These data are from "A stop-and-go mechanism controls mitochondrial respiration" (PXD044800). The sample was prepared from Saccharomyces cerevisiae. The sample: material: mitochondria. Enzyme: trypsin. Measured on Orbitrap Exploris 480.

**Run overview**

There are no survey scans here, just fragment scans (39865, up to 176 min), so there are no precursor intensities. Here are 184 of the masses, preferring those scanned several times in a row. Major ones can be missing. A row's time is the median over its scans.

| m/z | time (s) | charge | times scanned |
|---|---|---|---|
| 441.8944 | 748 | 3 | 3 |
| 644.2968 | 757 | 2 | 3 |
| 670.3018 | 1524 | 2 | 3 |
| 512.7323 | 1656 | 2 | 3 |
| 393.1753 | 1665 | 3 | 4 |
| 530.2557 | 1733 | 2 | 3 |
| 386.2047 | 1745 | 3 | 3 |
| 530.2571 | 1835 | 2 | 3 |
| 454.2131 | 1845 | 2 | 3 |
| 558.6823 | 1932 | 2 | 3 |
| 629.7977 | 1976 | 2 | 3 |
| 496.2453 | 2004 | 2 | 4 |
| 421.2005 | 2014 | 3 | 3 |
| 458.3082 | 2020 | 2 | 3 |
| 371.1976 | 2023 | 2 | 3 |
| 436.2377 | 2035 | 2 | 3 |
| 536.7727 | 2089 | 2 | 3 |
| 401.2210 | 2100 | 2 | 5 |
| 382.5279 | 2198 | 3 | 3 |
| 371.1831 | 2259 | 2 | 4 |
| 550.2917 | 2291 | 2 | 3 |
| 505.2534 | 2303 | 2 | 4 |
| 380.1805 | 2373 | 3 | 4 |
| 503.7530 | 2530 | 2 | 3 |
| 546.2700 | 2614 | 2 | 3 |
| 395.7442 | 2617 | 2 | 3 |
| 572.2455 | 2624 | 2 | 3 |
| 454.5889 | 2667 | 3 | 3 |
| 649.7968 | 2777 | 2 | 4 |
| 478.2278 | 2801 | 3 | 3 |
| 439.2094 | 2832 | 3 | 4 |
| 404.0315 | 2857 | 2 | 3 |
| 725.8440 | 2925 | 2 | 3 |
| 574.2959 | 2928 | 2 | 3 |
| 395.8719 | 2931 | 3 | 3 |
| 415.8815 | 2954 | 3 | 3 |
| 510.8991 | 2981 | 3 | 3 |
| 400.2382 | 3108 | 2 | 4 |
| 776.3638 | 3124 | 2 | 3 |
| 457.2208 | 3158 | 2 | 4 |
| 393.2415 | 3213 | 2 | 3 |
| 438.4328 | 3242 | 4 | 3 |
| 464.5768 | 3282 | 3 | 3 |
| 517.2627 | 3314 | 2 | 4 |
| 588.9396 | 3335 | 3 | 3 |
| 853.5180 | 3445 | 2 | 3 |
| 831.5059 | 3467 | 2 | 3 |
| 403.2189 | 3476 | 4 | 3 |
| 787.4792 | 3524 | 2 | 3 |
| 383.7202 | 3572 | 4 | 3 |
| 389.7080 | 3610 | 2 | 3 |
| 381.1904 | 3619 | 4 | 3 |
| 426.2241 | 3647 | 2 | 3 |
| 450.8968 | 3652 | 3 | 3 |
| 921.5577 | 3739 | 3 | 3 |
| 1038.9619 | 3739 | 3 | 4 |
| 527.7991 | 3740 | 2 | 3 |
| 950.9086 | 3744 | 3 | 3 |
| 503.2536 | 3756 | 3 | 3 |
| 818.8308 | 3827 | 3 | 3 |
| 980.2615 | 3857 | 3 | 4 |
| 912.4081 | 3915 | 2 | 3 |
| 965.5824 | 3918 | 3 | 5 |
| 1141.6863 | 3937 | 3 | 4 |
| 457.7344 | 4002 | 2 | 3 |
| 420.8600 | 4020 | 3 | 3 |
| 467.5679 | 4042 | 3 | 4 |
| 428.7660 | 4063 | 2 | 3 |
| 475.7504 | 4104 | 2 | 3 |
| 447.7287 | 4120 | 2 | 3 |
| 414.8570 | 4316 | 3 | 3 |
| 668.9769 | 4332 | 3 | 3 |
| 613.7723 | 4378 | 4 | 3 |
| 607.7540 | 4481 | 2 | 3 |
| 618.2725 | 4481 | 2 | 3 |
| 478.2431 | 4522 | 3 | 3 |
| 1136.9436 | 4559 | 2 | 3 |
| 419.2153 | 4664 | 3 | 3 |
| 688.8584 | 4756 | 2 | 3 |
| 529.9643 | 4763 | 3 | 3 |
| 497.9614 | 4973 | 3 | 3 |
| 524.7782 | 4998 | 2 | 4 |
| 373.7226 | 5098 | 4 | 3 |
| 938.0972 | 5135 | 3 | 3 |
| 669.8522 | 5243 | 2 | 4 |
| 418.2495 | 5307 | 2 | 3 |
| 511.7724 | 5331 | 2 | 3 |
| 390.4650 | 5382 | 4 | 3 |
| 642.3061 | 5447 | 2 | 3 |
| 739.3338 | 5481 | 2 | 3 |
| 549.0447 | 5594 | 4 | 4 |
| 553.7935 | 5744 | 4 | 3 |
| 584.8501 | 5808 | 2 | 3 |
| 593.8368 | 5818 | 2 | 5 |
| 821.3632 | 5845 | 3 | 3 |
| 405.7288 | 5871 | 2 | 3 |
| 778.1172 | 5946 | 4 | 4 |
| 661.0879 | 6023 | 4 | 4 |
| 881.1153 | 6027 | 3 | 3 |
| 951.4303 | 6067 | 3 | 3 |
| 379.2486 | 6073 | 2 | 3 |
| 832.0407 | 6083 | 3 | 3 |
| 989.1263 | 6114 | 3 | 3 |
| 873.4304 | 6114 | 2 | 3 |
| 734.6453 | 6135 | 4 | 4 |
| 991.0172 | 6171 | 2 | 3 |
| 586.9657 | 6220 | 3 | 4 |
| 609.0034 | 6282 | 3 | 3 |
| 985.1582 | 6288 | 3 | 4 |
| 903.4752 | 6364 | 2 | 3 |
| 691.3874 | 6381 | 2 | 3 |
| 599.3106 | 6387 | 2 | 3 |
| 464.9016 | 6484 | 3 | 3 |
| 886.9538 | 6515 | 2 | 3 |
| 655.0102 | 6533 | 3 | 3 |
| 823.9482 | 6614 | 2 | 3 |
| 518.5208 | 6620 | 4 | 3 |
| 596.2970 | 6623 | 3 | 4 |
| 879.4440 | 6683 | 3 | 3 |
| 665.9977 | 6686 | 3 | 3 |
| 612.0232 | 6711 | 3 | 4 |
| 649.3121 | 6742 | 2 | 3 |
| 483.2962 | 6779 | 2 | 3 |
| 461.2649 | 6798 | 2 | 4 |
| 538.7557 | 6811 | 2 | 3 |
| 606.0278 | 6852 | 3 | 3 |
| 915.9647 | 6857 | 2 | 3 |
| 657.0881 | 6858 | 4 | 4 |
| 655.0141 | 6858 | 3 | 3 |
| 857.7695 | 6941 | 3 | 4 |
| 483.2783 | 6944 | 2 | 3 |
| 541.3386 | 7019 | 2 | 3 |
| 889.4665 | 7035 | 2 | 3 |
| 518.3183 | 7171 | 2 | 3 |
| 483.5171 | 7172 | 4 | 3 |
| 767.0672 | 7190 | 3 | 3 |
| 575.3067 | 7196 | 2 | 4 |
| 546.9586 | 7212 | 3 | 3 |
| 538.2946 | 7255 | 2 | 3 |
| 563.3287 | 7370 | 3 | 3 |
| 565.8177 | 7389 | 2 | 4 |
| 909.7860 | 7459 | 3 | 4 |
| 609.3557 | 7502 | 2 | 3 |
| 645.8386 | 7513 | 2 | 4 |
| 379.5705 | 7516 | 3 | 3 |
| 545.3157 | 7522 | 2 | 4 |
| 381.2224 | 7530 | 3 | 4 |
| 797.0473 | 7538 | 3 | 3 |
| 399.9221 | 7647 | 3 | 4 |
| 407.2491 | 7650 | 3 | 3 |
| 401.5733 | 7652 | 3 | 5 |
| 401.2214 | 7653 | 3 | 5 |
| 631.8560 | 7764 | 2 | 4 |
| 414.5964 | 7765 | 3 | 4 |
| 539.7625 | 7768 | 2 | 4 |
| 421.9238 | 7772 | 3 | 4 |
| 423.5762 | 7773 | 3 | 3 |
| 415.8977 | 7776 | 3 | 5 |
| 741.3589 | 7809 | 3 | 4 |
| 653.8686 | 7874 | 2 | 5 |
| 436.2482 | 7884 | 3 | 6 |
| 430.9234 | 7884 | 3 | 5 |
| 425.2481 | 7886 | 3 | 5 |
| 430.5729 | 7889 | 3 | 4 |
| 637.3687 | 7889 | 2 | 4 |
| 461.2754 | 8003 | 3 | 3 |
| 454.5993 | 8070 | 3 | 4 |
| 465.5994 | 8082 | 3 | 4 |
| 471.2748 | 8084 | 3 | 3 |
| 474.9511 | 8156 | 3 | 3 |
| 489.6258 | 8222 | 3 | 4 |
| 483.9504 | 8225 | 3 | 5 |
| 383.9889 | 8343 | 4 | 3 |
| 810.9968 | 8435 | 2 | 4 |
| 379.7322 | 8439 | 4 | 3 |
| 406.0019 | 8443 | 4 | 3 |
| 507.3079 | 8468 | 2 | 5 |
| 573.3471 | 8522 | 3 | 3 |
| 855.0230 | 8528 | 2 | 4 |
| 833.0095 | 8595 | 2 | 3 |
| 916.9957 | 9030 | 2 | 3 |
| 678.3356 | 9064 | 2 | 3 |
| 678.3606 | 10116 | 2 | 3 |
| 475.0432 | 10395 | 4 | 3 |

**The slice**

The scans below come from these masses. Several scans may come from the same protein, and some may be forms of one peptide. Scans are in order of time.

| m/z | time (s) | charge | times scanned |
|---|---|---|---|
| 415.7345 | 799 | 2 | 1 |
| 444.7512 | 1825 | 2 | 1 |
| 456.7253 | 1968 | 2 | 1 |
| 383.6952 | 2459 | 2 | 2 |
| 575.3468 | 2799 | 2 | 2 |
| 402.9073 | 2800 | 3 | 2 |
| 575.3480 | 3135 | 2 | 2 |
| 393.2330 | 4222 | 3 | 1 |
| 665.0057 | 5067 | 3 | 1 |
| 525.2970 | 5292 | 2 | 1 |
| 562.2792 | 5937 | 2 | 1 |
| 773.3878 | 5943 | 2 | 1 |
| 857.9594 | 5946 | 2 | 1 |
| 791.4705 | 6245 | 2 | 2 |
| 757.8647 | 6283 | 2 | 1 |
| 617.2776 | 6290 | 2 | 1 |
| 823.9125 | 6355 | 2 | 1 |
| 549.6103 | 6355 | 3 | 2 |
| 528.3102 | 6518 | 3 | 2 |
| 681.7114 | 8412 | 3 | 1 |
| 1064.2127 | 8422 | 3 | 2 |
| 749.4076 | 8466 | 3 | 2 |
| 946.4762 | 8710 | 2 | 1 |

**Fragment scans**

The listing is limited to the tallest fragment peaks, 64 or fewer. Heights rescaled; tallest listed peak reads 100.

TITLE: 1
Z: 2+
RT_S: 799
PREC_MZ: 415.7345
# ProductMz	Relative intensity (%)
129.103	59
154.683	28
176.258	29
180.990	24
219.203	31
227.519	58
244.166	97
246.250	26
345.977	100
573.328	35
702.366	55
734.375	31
Peak annotations: {"129.103": "y1-H2O", "244.166": "y2", "573.328": "y5", "702.366": "y6"}
Putative peptide: KEVTEPK
How sure: probable

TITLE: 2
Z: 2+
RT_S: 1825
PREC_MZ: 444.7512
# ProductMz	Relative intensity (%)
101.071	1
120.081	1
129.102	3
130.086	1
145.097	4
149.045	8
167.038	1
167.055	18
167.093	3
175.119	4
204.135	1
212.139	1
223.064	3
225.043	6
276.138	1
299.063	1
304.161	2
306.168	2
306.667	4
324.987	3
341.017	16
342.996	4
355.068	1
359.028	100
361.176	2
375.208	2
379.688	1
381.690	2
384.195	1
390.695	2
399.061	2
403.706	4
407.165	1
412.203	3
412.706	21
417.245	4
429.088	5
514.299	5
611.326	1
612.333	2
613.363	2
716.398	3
Peak annotations: {"129.102": "y1-H2O", "130.086": "y1-NH3", "204.135": "y2", "212.139": "b2-CH4SO", "276.138": "b2", "375.208": "b3", "417.245": "y4", "514.299": "y5", "613.363": "y6"}
Putative peptide: M[Oxidation]KVPNVGK
How sure: probable

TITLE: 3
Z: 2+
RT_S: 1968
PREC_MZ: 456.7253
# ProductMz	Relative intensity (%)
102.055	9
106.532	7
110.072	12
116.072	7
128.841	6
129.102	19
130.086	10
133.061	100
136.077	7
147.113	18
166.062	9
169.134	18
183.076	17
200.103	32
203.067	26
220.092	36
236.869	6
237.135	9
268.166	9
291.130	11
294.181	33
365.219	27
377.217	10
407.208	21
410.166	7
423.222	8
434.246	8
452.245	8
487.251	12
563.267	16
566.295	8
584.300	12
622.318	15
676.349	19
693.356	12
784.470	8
Peak annotations: {"102.055": "immonium E", "133.061": "y1", "183.076": "b2-NH3", "200.103": "b2", "203.067": "y2-NH3", "220.092": "y2", "268.166": "int(PVA)", "291.130": "y3", "294.181": "int(PPV)", "365.219": "int(PPVA)", "423.222": "int(EPPV)", "487.251": "y5", "566.295": "y6-H2O", "584.300": "y6", "622.318": "b6", "693.356": "b7"}
Putative peptide: AQEPPVASN
How sure: secure

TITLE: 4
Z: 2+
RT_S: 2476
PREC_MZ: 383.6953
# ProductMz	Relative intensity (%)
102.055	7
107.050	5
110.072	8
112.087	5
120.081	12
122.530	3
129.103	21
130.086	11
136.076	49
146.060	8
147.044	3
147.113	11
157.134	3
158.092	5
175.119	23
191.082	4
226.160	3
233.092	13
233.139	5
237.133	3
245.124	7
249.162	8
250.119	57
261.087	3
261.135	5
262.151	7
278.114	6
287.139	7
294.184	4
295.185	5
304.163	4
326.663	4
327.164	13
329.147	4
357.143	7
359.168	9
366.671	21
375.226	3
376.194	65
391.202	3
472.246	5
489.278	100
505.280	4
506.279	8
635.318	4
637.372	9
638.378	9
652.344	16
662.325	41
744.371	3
Peak annotations: {"112.087": "immonium R-NH3", "136.076": "immonium Y", "158.092": "y1-NH3", "175.119": "y1", "245.124": "y2-NH3", "250.119": "a2", "261.087": "b2-NH3", "262.151": "y2", "278.114": "b2", "359.168": "y4-NH3", "376.194": "y4", "391.202": "b3", "489.278": "y5"}
Putative peptide: YNLGGSR
How sure: probable

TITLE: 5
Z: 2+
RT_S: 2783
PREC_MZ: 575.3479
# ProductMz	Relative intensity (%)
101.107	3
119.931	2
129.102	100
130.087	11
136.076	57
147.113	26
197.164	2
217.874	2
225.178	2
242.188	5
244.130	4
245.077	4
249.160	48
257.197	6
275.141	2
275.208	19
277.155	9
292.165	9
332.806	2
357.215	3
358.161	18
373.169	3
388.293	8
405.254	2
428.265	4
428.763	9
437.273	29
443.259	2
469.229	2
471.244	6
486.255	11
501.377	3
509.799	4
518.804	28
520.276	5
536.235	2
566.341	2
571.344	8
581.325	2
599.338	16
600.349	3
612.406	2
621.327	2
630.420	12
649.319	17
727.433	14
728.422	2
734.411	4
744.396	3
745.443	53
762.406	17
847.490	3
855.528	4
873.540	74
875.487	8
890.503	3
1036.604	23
Peak annotations: {"101.107": "immonium K", "129.102": "y1-H2O", "130.087": "y1-NH3", "136.076": "immonium Y", "147.113": "y1", "242.188": "int(IK)", "244.130": "int(KD)", "245.077": "int(DE)", "249.160": "a2", "257.197": "y2-H2O", "275.208": "y2", "277.155": "b2", "292.165": "int(YK)", "358.161": "int(DEI)", "373.169": "int(KDE)", "388.293": "y3", "405.254": "b3", "428.265": "y7-H2O(2+)", "428.763": "y7-NH3(2+)", "437.273": "y7(2+)", "471.244": "int(DEII)", "486.255": "int(KDEI)", "501.377": "y4", "509.799": "y8-H2O(2+)", "518.804": "y8(2+)", "520.276": "b4", "536.235": "int(YKDE)", "566.341": "precursor-H2O(2+)", "612.406": "y5-H2O", "621.327": "a5", "630.420": "y5", "649.319": "b5", "727.433": "y6-H2O", "728.422": "y6-NH3", "734.411": "a6", "744.396": "b6-H2O", "745.443": "y6", "762.406": "b6", "847.490": "a7", "855.528": "y7-H2O", "873.540": "y7", "875.487": "b7", "1036.604": "y8"}
Putative peptide: LYKDEIIKK
How sure: secure

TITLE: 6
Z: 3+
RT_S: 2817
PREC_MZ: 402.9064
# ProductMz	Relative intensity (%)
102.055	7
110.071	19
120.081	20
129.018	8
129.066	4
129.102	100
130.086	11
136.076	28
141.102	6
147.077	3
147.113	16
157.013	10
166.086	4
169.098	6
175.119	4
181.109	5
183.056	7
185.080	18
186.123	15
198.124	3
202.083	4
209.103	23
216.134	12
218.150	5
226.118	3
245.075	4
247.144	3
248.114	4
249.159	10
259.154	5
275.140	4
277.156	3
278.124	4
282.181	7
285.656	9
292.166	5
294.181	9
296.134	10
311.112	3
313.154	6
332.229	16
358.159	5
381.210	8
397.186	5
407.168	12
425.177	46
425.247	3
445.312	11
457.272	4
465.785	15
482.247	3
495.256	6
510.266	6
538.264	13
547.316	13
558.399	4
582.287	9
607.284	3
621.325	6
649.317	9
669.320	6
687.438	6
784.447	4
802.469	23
Relative to scan 5, this peptide measures about 57.02 Da heavier. The peaks in common include that scan's b2, b5 and y1. Moved by the same mass: scan 5's y2 to 332.229, y3 to 445.312, y4 to 558.399, y5 to 687.438, y6 to 802.469.
Peak annotations: {"102.055": "immonium E", "129.102": "y1-H2O", "130.086": "y1-NH3", "136.076": "immonium Y", "147.113": "y1", "249.159": "a2", "277.156": "b2", "332.229": "y2", "358.159": "int(DEI)", "445.312": "y3", "457.272": "y7-NH3(2+)", "465.785": "y7(2+)", "547.316": "y8(2+)", "558.399": "y4", "621.325": "a5", "649.317": "b5", "687.438": "y5", "784.447": "y6-H2O", "802.469": "y6"}
Putative peptide: LYKDEIIK[Carbamidomethyl]K
How sure: probable

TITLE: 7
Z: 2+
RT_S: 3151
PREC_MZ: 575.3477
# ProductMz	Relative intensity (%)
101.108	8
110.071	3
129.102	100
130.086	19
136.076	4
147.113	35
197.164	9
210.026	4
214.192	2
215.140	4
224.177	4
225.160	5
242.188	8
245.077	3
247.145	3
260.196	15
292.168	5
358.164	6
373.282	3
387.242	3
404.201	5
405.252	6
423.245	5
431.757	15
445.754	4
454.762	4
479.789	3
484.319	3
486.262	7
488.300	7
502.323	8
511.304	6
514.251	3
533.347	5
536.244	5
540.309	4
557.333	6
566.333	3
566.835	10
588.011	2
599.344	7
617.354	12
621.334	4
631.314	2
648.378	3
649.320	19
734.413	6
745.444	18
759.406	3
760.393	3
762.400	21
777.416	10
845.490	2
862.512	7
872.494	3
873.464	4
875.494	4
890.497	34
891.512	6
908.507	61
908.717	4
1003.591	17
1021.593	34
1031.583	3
Peak annotations: {"101.108": "a1", "129.102": "y1-H2O", "130.086": "y1-NH3", "136.076": "immonium Y", "147.113": "y1", "214.192": "a2", "224.177": "b2-H2O", "225.160": "b2-NH3", "242.188": "b2", "245.077": "int(DE)", "260.196": "y2", "292.168": "int(YK)", "358.164": "int(DEI)", "373.282": "y3", "387.242": "b3-H2O", "405.252": "b3", "445.754": "b7(2+)", "454.762": "y7(2+)", "484.319": "y4-H2O", "502.323": "y4", "511.304": "y8(2+)", "533.347": "b4", "566.333": "precursor-H2O(2+)", "566.835": "precursor-NH3(2+)", "599.344": "y5-H2O", "617.354": "y5", "648.378": "b5", "745.444": "y6", "759.406": "b6-H2O", "760.393": "b6-NH3", "777.416": "b6", "872.494": "b7-H2O", "873.464": "b7-NH3", "890.497": "b7", "908.507": "y7", "1003.591": "b8", "1021.593": "y8"}
Putative peptide: KLYKDEIIK
How sure: secure

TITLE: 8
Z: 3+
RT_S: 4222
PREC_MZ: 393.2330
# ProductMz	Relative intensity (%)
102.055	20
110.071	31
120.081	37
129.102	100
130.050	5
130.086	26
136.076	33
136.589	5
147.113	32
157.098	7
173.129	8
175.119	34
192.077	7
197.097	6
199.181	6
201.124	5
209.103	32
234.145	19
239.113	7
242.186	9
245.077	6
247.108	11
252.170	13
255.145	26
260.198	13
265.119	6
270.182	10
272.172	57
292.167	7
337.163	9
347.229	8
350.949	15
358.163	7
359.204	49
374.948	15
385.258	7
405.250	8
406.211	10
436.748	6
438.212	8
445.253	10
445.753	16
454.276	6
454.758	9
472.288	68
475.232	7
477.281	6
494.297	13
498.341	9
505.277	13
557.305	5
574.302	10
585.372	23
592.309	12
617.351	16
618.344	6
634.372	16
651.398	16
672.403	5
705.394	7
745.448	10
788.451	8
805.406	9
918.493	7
Peak annotations: {"102.055": "immonium E", "129.102": "a1", "130.086": "y1-NH3", "136.076": "immonium Y", "147.113": "y1", "157.098": "b1", "242.186": "a2", "252.170": "b2-H2O", "260.198": "y2", "270.182": "b2", "272.172": "b4-H2O(2+)", "358.163": "int(DEI)", "405.250": "a3", "445.753": "y7-H2O(2+)", "454.758": "y7(2+)", "617.351": "y5", "745.448": "y6", "805.406": "b6", "918.493": "b7"}
Putative peptide: [Formyl]-KLYKDEIIK
How sure: uncertain
Lower-ranked matches: K[Formyl]LYKDEIIK (uncertain)
Too few site-determining ions to place the modification firmly.
Likely co-fragmented peptide: KYNVSIISPR [z=3] - y1 175.119, b2 292.167, y3 359.204, b3 406.211, y4 472.288, b4 505.277, y5 585.372, b5 592.309, y6 672.403, b6 705.394

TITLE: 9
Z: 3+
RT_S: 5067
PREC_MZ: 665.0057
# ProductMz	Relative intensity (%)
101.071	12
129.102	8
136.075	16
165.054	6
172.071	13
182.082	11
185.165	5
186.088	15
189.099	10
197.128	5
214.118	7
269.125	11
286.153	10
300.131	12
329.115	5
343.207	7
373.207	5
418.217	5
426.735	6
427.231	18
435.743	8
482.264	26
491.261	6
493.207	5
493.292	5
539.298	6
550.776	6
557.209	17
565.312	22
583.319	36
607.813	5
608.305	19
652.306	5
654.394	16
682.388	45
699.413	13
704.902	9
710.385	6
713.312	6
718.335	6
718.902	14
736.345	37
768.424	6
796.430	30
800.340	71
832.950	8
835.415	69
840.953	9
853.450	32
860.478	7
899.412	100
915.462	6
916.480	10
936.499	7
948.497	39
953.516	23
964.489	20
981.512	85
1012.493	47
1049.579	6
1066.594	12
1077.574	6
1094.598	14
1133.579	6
Peak annotations: {"101.071": "immonium Q", "136.075": "immonium Y", "172.071": "int(NG)", "182.082": "y1", "186.088": "int(GQ)", "197.128": "int(PV)", "214.118": "int(VN)", "269.125": "b2-NH3", "286.153": "b2", "300.131": "int(NGQ)", "329.115": "y2", "343.207": "int(VSR)", "427.231": "b8(2+)", "491.261": "b9(2+)", "557.209": "y4", "565.312": "b5-H2O", "583.319": "b5", "654.394": "a6", "682.388": "b6", "710.385": "b13-NH3(2+)", "713.312": "y5", "718.902": "b13(2+)", "736.345": "y6-CH4SO", "796.430": "b7", "800.340": "y6", "832.950": "b15(2+)", "835.415": "y7-CH4SO", "853.450": "b8", "899.412": "y7", "948.497": "y8-CH4SO", "953.516": "a9", "964.489": "b9-NH3", "981.512": "b9", "1012.493": "y8", "1066.594": "a10", "1077.574": "b10-NH3", "1094.598": "b10", "1133.579": "y10-CH4SO"}
Putative peptide: ERPVTVNGQIVSRPMM[Oxidation]Y
How sure: probable
Lower-ranked matches: ERPVTVNGQIVSRPM[Oxidation]MY (outside chance)
Too few site-determining ions to place the modification firmly.

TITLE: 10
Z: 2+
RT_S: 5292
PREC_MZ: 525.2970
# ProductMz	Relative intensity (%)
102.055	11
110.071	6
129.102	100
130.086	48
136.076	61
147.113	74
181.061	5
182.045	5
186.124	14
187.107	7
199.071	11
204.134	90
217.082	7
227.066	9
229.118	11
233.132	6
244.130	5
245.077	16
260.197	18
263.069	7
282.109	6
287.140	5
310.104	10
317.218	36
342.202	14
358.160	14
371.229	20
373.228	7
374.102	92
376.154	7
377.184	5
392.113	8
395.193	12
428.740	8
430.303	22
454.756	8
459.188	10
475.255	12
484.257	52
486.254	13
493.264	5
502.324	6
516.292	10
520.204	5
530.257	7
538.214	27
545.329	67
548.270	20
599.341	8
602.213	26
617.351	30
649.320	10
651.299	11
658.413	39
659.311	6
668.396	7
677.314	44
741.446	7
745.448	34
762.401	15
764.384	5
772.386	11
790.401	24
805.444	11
Compared with scan 7, this peptide measures about 100.10 Da lighter. Recurring here: scan 7's y1, y2, y4, y5, y6 and y7(2+). Shifted by that mass: that scan's b5 to 548.270 (b4 here), b6 to 677.314 (b5 here), b7 to 790.401 (b6 here).
Peak annotations: {"102.055": "immonium E", "129.102": "y1-H2O", "130.086": "y1-NH3", "136.076": "immonium Y", "147.113": "y1", "260.197": "y2", "287.140": "b2-H2O", "358.160": "int(DEI)", "373.228": "y6(2+)", "454.756": "y7(2+)", "486.254": "int(KDEI)", "502.324": "y4", "516.292": "precursor-H2O(2+)", "530.257": "b4-H2O", "548.270": "b4", "599.341": "y5-H2O", "617.351": "y5", "649.320": "a5", "659.311": "b5-H2O", "677.314": "b5", "745.448": "y6", "762.401": "a6", "772.386": "b6-H2O", "790.401": "b6"}
Putative peptide: [Formyl]-LYKDEIIK
How sure: probable

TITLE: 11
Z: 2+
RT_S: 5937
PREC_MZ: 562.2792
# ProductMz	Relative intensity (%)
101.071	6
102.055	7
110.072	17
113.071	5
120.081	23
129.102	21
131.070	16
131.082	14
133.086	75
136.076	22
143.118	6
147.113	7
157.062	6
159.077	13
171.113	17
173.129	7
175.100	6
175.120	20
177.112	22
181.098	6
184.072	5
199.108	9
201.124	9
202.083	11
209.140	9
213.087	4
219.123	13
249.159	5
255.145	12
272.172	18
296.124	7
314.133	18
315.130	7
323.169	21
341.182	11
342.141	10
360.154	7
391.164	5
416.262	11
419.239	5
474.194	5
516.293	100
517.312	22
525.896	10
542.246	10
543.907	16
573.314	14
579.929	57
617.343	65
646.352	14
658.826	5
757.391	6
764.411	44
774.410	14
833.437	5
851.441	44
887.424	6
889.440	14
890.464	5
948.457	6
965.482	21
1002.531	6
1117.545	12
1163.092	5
Peak annotations: {"120.081": "immonium F", "131.082": "a2", "159.077": "b2", "175.120": "y1", "255.145": "y2-NH3", "272.172": "y2", "342.141": "b4-H2O", "360.154": "b4", "419.239": "y3", "516.293": "y4", "617.343": "y5", "764.411": "y6", "833.437": "y7-H2O", "851.441": "y7", "948.457": "y8-NH3", "965.482": "y8"}
Putative peptide: ASNSFTPFPR
How sure: secure

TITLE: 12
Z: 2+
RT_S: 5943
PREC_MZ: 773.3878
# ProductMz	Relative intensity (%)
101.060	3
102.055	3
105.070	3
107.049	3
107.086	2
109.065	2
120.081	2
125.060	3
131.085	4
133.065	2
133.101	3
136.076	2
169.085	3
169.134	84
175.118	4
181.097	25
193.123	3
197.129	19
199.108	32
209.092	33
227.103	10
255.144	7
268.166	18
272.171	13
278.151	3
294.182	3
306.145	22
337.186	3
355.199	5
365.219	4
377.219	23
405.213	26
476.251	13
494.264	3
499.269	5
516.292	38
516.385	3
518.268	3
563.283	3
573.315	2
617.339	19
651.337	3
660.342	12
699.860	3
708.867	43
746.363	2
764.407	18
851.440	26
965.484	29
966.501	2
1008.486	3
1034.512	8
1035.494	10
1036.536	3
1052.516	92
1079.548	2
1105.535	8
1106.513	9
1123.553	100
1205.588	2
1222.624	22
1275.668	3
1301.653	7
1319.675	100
Compared with scan 11, the neutral mass is about 422.22 Da heavier. The peaks in common include that scan's y1, y2, y4, y5, y6, y7 and y8.
Peak annotations: {"102.055": "a1", "120.081": "immonium F", "169.134": "int(PV-CO)", "175.118": "y1", "197.129": "int(PV)", "199.108": "a2", "209.092": "b2-H2O", "227.103": "b2", "255.144": "y2-NH3", "268.166": "int(PVA)", "272.171": "y2", "294.182": "int(PPV)", "306.145": "b3-H2O", "355.199": "int(PVAS)", "365.219": "int(PPVA)", "405.213": "b4-H2O", "476.251": "b5-H2O", "494.264": "b5", "499.269": "y4-NH3", "516.292": "y4", "563.283": "b6-H2O", "617.339": "y5", "651.337": "y12-H2O(2+)", "660.342": "y12(2+)", "699.860": "y13-H2O(2+)", "708.867": "y13(2+)", "764.407": "y6", "851.440": "y7", "965.484": "y8", "1034.512": "y9-H2O", "1035.494": "y9-NH3", "1052.516": "y9", "1105.535": "y10-H2O", "1123.553": "y10", "1205.588": "y11-NH3", "1222.624": "y11", "1301.653": "y12-H2O", "1319.675": "y12"}
Putative peptide: EPPVASNSFTPFPR
How sure: secure

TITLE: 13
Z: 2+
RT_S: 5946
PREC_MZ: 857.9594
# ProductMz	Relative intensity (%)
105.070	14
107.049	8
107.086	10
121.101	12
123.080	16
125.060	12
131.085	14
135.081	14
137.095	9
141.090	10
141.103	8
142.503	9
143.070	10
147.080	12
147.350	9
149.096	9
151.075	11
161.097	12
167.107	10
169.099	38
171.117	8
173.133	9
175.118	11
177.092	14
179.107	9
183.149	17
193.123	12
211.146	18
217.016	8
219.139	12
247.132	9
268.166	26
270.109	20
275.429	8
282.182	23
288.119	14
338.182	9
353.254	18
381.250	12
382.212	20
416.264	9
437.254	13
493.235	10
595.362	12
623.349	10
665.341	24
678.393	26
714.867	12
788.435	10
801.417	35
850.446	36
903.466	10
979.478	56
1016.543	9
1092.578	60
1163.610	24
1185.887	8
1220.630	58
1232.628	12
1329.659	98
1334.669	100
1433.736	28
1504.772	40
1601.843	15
Peak annotations: {"141.103": "int(PA-CO)", "169.099": "int(PA)", "175.118": "y1", "183.149": "a2", "211.146": "b2", "268.166": "int(PAV)", "282.182": "b3", "338.182": "y2", "353.254": "a4", "381.250": "b4", "382.212": "int(PAVN)", "437.254": "y3", "623.349": "b7", "678.393": "y5", "801.417": "y15(2+)", "850.446": "y7", "979.478": "y8", "1092.578": "y9", "1163.610": "y10", "1220.630": "y11", "1334.669": "y12", "1433.736": "y13", "1504.772": "y14", "1601.843": "y15"}
Putative peptide: IPAVNGAIEGDQIVYR
How sure: secure

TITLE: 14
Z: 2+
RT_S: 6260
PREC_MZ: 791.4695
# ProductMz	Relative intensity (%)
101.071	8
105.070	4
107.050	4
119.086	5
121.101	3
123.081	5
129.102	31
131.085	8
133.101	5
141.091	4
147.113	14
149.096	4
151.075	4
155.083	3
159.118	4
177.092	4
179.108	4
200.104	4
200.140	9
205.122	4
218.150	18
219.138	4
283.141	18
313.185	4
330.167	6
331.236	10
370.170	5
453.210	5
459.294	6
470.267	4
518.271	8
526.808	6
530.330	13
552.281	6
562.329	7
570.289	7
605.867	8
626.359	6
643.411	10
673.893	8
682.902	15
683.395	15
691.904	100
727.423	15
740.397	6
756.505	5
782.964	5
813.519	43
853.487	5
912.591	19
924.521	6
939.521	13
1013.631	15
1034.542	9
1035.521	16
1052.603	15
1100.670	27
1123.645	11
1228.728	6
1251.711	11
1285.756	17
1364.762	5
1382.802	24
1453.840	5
Peak annotations: {"101.071": "immonium Q", "129.102": "y1-H2O", "147.113": "y1", "155.083": "int(PG)", "200.104": "int(AQ)", "200.140": "b2", "218.150": "y2", "283.141": "int(PGQ)", "331.236": "y3", "370.170": "int(PGQS)", "459.294": "y4", "470.267": "b10(2+)", "526.808": "b11(2+)", "530.330": "y5", "552.281": "b6-NH3", "562.329": "b12(2+)", "570.289": "int(PGQSTV)", "605.867": "y12-H2O(2+)", "626.359": "b13(2+)", "643.411": "y6", "673.893": "b14-H2O(2+)", "682.902": "b14(2+)", "683.395": "y14-NH3(2+)", "691.904": "y14(2+)", "727.423": "y15(2+)", "756.505": "y7", "782.964": "precursor-NH3(2+)", "813.519": "y8", "912.591": "y9", "939.521": "b10", "1013.631": "y10", "1052.603": "b11", "1100.670": "y11", "1123.645": "b12", "1228.728": "y12", "1251.711": "b13", "1285.756": "y13", "1382.802": "y14", "1453.840": "y15"}
Putative peptide: KAPGQSTVGLLAQLAK
How sure: secure

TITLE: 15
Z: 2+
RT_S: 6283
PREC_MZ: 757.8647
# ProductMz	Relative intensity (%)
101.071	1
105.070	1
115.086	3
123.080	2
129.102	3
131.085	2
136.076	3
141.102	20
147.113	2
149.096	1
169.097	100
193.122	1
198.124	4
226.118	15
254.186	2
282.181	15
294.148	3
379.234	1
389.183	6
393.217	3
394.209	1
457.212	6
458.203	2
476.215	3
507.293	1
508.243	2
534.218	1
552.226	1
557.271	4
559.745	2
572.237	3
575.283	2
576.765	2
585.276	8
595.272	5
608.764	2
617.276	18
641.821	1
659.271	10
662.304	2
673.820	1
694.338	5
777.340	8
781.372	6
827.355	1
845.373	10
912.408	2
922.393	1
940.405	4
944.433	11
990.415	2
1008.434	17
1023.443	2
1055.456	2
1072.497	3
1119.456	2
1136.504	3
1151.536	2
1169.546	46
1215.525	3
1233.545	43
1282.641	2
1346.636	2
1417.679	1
Peak annotations: {"101.071": "immonium Q", "129.102": "y1-H2O", "136.076": "immonium Y", "141.102": "a2", "147.113": "y1", "169.097": "b2", "198.124": "int(PQ-CO)", "226.118": "int(PQ)", "254.186": "a3", "282.181": "b3", "294.148": "y2", "379.234": "b4", "389.183": "int(PQY)", "457.212": "y3", "476.215": "int(PQYS)", "507.293": "b5", "508.243": "y4-CH4SO", "559.745": "y9-H2O(2+)", "572.237": "y4", "575.283": "int(PQYSV)", "585.276": "y10-CH4SO(2+)", "595.272": "y5-CH4SO", "608.764": "y10-NH3(2+)", "617.276": "y10(2+)", "641.821": "y11-CH4SO(2+)", "659.271": "y5", "673.820": "y11(2+)", "694.338": "y6-CH4SO", "781.372": "y7-CH4SO", "827.355": "y7-H2O", "845.373": "y7", "944.433": "y8-CH4SO", "990.415": "y8-H2O", "1008.434": "y8", "1072.497": "y9-CH4SO", "1119.456": "y9-NH3", "1136.504": "y9", "1169.546": "y10-CH4SO", "1215.525": "y10-H2O", "1233.545": "y10", "1346.636": "y11", "1417.679": "y12"}
Putative peptide: PAIPQYSVSDYM[Oxidation]K
How sure: secure

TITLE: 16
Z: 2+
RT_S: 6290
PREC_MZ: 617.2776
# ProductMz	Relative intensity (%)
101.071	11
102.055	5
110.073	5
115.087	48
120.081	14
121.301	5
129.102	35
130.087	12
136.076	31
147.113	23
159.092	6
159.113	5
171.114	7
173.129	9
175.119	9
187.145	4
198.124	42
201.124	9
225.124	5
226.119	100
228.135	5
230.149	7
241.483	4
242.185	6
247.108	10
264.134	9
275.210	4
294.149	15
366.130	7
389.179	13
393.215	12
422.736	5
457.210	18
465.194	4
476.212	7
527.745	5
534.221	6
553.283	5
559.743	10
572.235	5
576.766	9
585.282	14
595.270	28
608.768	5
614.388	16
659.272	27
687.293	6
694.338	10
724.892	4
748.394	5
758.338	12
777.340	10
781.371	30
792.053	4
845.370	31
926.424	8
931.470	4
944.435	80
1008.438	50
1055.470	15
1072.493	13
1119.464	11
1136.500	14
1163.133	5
Relative to scan 15, this peptide measures about 281.17 Da lighter. Shared peaks include scan 15's y1, y2, y3, y4, y5, y7, y8 and y9. Moved by the same mass: that scan's b5 to 226.119 (b2 here).
Peak annotations: {"101.071": "immonium Q", "129.102": "y1-H2O", "130.087": "y1-NH3", "136.076": "immonium Y", "147.113": "y1", "198.124": "a2", "226.119": "b2", "230.149": "y2-CH4SO", "294.149": "y2", "366.130": "int(SDY)", "389.179": "b3", "393.215": "y3-CH4SO", "457.210": "y3", "465.194": "int(VSDY)", "476.212": "b4", "559.743": "y9-H2O(2+)", "572.235": "y4", "595.270": "y5-CH4SO", "608.768": "precursor-NH3(2+)", "659.272": "y5", "694.338": "y6-CH4SO", "758.338": "y6", "777.340": "b7", "781.371": "y7-CH4SO", "845.370": "y7", "944.435": "y8-CH4SO", "1008.438": "y8", "1072.493": "y9-CH4SO", "1119.464": "y9-NH3", "1136.500": "y9"}
Putative peptide: PQYSVSDYM[Oxidation]K
How sure: secure

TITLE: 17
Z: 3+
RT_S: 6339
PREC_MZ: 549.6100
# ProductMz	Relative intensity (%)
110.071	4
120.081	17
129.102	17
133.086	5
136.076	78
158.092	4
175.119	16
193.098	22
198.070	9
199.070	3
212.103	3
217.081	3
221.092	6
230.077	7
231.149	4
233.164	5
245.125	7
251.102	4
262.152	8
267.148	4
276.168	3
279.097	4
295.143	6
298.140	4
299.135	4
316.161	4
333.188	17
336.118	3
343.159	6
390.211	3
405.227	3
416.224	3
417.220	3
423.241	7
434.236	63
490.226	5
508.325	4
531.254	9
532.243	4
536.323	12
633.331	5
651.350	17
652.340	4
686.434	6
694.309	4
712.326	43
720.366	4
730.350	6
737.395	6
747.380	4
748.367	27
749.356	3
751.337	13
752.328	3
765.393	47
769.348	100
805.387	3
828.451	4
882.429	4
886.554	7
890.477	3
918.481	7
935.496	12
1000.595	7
Peak annotations: {"120.081": "immonium F", "136.076": "immonium Y", "158.092": "y1-NH3", "175.119": "y1", "193.098": "int(GY-CO)", "199.070": "int(DT-H2O)", "217.081": "int(DT)", "221.092": "int(GY)", "230.077": "int(DN)", "245.125": "y2-NH3", "251.102": "int(YD-CO)", "262.152": "y2", "267.148": "int(FF-CO)", "276.168": "b2", "279.097": "int(YD)", "295.143": "int(FF)", "316.161": "y3-NH3", "333.188": "y3", "336.118": "int(GYD)", "343.159": "int(IDN)", "405.227": "b3-H2O", "416.224": "y4-H2O", "423.241": "b3", "434.236": "y4", "490.226": "y9-NH3(2+)", "508.325": "a4", "531.254": "y5-H2O", "536.323": "b4", "651.350": "b5", "694.309": "y6-H2O", "712.326": "y6", "737.395": "a6", "747.380": "b6-H2O", "748.367": "b6-NH3", "751.337": "y7-H2O", "752.328": "y7-NH3", "765.393": "b6", "769.348": "y7", "882.429": "y8", "918.481": "b8-NH3", "935.496": "b8"}
Putative peptide: KFFIDNLGYDTASR
How sure: secure

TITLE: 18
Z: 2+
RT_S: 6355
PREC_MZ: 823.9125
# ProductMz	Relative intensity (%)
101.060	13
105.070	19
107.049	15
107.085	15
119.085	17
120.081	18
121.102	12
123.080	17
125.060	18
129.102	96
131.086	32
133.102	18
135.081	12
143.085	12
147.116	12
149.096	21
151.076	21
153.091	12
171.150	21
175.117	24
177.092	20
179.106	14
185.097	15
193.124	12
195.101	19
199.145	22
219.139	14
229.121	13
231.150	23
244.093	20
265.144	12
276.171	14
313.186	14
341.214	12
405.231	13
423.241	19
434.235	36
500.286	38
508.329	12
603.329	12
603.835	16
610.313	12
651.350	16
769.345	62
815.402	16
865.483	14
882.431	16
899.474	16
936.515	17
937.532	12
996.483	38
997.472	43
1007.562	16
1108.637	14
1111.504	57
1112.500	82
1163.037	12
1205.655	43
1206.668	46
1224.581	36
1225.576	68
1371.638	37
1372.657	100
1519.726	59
The same neutral mass as scan 17, at another charge and at about the same time. Recurring here: that scan's b2, b3, b5, y1, y4, y7 and y8.
Peak annotations: {"120.081": "immonium F", "175.117": "y1", "276.171": "b2", "405.231": "b3-H2O", "423.241": "b3", "434.235": "y4", "651.350": "b5", "769.345": "y7", "815.402": "precursor-NH3(2+)", "882.431": "y8", "996.483": "y9", "1111.504": "y10", "1224.581": "y11", "1371.638": "y12"}
Putative peptide: KFFIDNLGYDTASR
How sure: secure

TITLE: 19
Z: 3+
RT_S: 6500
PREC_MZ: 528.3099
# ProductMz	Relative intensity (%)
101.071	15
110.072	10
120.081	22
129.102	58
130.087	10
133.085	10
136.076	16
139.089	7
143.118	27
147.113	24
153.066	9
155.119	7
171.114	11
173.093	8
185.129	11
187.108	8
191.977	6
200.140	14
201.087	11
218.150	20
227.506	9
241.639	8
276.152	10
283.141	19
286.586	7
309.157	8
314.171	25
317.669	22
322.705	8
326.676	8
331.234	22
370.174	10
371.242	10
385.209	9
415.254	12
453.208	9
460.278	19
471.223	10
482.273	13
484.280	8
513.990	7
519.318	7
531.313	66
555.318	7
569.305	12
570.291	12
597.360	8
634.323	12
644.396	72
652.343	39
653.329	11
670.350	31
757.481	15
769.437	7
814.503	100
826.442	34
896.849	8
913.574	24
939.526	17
Against scan 14, the neutral mass is about 0.98 Da heavier. Shared peaks include scan 14's b2, b10, y1, y2 and y3. Moved by the same mass: that scan's y4 to 460.278, y5 to 531.313, y6 to 644.396, y7 to 757.481, y8 to 814.503.
Peak annotations: {"101.071": "immonium Q", "129.102": "y1-H2O", "130.087": "y1-NH3", "143.118": "int(GL-CO)", "147.113": "y1", "171.114": "int(GL)", "173.093": "int(AQ[Deamidated]-CO)", "185.129": "int(LA)", "200.140": "b2", "201.087": "int(AQ[Deamidated])", "218.150": "y2", "241.639": "b5(2+)", "276.152": "b6-H2O(2+)", "283.141": "int(PGQ)", "314.171": "int(LAQ[Deamidated])", "322.705": "y6(2+)", "326.676": "b7-H2O(2+)", "331.234": "y3", "370.174": "int(PGQS)", "385.209": "b8(2+)", "460.278": "y4", "471.223": "int(PGQST)", "482.273": "b5", "531.313": "y5", "569.305": "b6", "570.291": "int(PGQSTV)", "644.396": "y6", "652.343": "b7-H2O", "653.329": "b7-NH3", "670.350": "b7", "757.481": "y7", "814.503": "y8", "826.442": "b9", "913.574": "y9", "939.526": "b10"}
Putative peptide: KAPGQSTVGLLAQ[Deamidated]LAK
How sure: secure

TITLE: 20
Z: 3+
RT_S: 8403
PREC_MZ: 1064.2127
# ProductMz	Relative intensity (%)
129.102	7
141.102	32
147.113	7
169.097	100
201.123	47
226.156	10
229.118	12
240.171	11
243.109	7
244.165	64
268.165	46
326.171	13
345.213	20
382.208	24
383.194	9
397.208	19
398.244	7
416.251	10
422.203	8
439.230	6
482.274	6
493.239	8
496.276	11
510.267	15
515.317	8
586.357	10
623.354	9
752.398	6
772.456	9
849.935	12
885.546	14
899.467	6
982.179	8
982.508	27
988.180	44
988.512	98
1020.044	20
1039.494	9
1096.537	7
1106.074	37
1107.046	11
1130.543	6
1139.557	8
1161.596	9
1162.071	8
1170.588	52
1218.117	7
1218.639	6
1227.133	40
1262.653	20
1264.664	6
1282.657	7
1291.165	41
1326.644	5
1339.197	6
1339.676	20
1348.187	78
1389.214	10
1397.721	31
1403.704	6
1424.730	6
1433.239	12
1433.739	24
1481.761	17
Peak annotations: {"129.102": "y1-H2O", "141.102": "int(PA-CO)", "147.113": "y1", "169.097": "int(PA)", "201.123": "a2", "226.156": "y2-H2O", "229.118": "b2", "243.109": "int(NGA)", "244.165": "y2", "268.165": "int(PAV)", "326.171": "b3", "345.213": "y3", "382.208": "int(PAVN)", "397.208": "b4", "398.244": "y4-H2O", "416.251": "y4", "439.230": "int(PAVNG)", "496.276": "b5", "510.267": "int(PAVNGA)", "515.317": "y5", "586.357": "y6", "772.456": "y8", "849.935": "y15(2+)", "885.546": "y9", "899.467": "y16(2+)", "988.180": "y28(3+)", "988.512": "y28(3+) iso1", "1020.044": "y18(2+)", "1106.074": "y20(2+)", "1162.071": "y21-NH3(2+)", "1170.588": "y21(2+)", "1218.117": "y22-H2O(2+)", "1227.133": "y22(2+)", "1262.653": "y23(2+)", "1282.657": "y24-NH3(2+)", "1291.165": "y24(2+)", "1339.676": "y25-NH3(2+)", "1348.187": "y25(2+)", "1389.214": "y26-NH3(2+)", "1397.721": "y26(2+)", "1424.730": "y27-NH3(2+)", "1433.239": "y27(2+)", "1433.739": "y27(2+) iso1", "1481.761": "y28(2+)"}
Putative peptide: DIPAVNGAIEGDQIVYRDYTDISVAVATPK
How sure: secure

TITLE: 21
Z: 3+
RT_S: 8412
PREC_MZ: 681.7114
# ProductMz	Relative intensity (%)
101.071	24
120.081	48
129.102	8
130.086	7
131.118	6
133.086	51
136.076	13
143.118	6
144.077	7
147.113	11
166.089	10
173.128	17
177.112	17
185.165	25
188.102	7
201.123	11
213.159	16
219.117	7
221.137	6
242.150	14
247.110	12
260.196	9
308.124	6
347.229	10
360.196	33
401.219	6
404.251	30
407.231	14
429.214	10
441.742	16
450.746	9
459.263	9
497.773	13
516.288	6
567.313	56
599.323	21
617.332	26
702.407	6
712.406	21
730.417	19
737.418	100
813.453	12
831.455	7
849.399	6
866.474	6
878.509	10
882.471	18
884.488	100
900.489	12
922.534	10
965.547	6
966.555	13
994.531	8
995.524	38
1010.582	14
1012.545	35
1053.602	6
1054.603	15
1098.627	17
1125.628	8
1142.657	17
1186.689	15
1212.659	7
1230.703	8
Peak annotations: {"101.071": "immonium Q", "120.081": "immonium F", "129.102": "y1-H2O", "130.086": "y1-NH3", "136.076": "immonium Y", "147.113": "y1", "173.128": "int(SL-CO)", "185.165": "a2", "201.123": "int(SL)", "213.159": "b2", "219.117": "int(VM[Oxidation]-CO)", "242.150": "int(LQ)", "247.110": "int(VM[Oxidation])", "260.196": "y2", "308.124": "int(YGS)", "347.229": "y3", "360.196": "b3", "404.251": "y4", "459.263": "b4", "497.773": "y9-H2O(2+)", "516.288": "b5", "567.313": "y5", "599.323": "b6-H2O", "617.332": "b6", "712.406": "b7-H2O", "730.417": "b7", "737.418": "y7", "813.453": "b8-H2O", "866.474": "y8-H2O", "884.488": "y8", "900.489": "b9-H2O", "994.531": "y9-H2O", "995.524": "y9-NH3", "1012.545": "y9", "1125.628": "y10", "1212.659": "y11"}
Putative peptide: LVM[Oxidation]VGTLTSLQFGIYGSLK
How sure: secure

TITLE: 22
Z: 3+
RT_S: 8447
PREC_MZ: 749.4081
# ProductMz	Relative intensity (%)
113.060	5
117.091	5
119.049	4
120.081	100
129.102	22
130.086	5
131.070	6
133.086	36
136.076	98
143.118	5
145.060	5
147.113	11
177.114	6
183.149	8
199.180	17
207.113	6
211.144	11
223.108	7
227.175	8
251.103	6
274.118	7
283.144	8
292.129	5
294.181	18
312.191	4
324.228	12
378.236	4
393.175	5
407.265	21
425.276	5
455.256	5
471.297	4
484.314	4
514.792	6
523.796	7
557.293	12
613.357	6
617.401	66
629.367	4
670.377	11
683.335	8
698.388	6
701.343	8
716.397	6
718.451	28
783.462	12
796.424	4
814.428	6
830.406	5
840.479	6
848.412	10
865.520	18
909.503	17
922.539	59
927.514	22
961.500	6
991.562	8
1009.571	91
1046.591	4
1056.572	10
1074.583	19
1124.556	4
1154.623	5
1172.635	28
Peak annotations: {"120.081": "immonium F", "129.102": "y1-H2O", "130.086": "y1-NH3", "136.076": "immonium Y", "145.060": "int(GS)", "147.113": "y1", "183.149": "int(PI-CO)", "199.180": "a2", "211.144": "int(PI)", "223.108": "int(YS-CO)", "227.175": "b2", "251.103": "int(YS)", "274.118": "int(GSF-H2O)", "292.129": "int(GSF)", "294.181": "y2", "312.191": "int(TPI)", "324.228": "int(PIL)", "393.175": "int(SGFT)", "407.265": "y3", "425.276": "int(TPIL)", "455.256": "b9-H2O(2+)", "471.297": "int(PILF)", "484.314": "b4", "613.357": "b5", "617.401": "y5", "670.377": "b6", "718.451": "y6", "783.462": "b7", "840.479": "b8", "865.520": "y7", "909.503": "b9-H2O", "922.539": "y8", "927.514": "b9", "991.562": "y9-H2O", "1009.571": "y9", "1046.591": "a10", "1056.572": "b10-H2O", "1074.583": "b10", "1154.623": "y10-H2O", "1172.635": "y10"}
Putative peptide: ILKEEGIGSFYSGFTPILFK
How sure: secure

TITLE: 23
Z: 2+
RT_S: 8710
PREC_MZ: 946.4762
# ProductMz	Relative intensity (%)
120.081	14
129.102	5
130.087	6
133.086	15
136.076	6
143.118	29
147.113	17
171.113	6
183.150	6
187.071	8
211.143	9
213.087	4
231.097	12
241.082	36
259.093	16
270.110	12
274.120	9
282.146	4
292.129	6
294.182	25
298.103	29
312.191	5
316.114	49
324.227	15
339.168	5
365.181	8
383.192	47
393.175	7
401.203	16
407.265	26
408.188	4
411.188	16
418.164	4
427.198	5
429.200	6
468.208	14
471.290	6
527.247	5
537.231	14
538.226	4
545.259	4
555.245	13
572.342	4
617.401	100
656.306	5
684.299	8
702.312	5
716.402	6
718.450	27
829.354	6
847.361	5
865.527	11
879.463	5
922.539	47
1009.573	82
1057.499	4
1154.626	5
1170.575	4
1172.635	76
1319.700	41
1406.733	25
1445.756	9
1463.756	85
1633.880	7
Against scan 22, the neutral mass is about 354.26 Da lighter. Recurring here: that scan's y1, y2, y3, y5, y6, y8, y9 and y10. Shifted by that mass: that scan's b5 to 259.093 (b2 here), b6 to 316.114 (b3 here), b7 to 429.200 (b4 here).
Peak annotations: {"120.081": "immonium F", "129.102": "y1-H2O", "130.087": "y1-NH3", "136.076": "immonium Y", "143.118": "int(GI-CO)", "147.113": "y1", "171.113": "int(GI)", "183.150": "int(PI-CO)", "187.071": "int(EG)", "211.143": "int(PI)", "231.097": "a2", "241.082": "b2-H2O", "259.093": "b2", "274.120": "int(GSF-H2O)", "292.129": "int(GSF)", "294.182": "y2", "298.103": "b3-H2O", "312.191": "int(TPI)", "316.114": "b3", "324.227": "int(PIL)", "393.175": "int(SGFT)", "401.203": "a4", "407.265": "y3", "411.188": "b4-H2O", "429.200": "b4", "468.208": "b5-H2O", "555.245": "b6-H2O", "617.401": "y5", "702.312": "b7-H2O", "718.450": "y6", "922.539": "y8", "1009.573": "y9", "1154.626": "y10-H2O", "1172.635": "y10", "1319.700": "y11", "1406.733": "y12", "1445.756": "y13-H2O", "1463.756": "y13"}
Putative peptide: EEGIGSFYSGFTPILFK
How sure: secure

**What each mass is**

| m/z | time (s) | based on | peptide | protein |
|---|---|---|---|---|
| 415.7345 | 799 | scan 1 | KEVTEPK | KGD2 |
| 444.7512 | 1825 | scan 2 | M[Oxidation]KVPNVGK | MMT2 |
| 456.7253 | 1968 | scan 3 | AQEPPVASN | KGD2 |
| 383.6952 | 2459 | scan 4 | YNLGGSR | - |
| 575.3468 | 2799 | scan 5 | LYKDEIIKK | KGD2 |
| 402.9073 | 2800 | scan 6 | LYKDEIIK[Carbamidomethyl]K | KGD2 |
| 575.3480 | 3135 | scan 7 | KLYKDEIIK | KGD2 |
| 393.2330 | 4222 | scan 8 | [Formyl]-KLYKDEIIK (site uncertain) | KGD2 |
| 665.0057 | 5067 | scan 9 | ERPVTVNGQIVSRPMM[Oxidation]Y (site uncertain) | KGD2 |
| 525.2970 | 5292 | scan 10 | [Formyl]-LYKDEIIK | KGD2 |
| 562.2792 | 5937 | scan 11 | ASNSFTPFPR | KGD2 |
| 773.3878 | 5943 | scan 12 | EPPVASNSFTPFPR | KGD2 |
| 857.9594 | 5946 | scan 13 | IPAVNGAIEGDQIVYR | KGD2 |
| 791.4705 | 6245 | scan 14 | KAPGQSTVGLLAQLAK | MIR1 |
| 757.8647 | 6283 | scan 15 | PAIPQYSVSDYM[Oxidation]K | MIR1 |
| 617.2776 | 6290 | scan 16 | PQYSVSDYM[Oxidation]K | MIR1 |
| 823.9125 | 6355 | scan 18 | KFFIDNLGYDTASR | MIR1 |
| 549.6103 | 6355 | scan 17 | KFFIDNLGYDTASR | MIR1 |
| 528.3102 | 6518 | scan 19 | KAPGQSTVGLLAQ[Deamidated]LAK | MIR1 |
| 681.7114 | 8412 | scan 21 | LVM[Oxidation]VGTLTSLQFGIYGSLK | MIR1 |
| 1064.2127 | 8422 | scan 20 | DIPAVNGAIEGDQIVYRDYTDISVAVATPK | KGD2 |
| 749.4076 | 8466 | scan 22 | ILKEEGIGSFYSGFTPILFK | MIR1 |
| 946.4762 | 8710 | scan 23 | EEGIGSFYSGFTPILFK | MIR1 |

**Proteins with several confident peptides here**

- Scans 1, 3, 5, 6, 7, 8, 9, 10, 11, 12, 13 and 20: 10 peptides of Dihydrolipoyllysine-residue succinyltransferase component of 2-oxoglutarate dehydrogenase complex, mitochondrial (KGD2, P19262). These scans cover residues 200-206, 218-233, 277-286, 307-336 and 412-428 of its 463 residues.
- Scans 14, 15, 16, 17, 18, 19, 21, 22 and 23: 7 peptides of Mitochondrial phosphate carrier protein (MIR1, P23641). These scans cover residues 7-19, 99-112, 160-179, 247-262 and 277-295 of its 311 residues.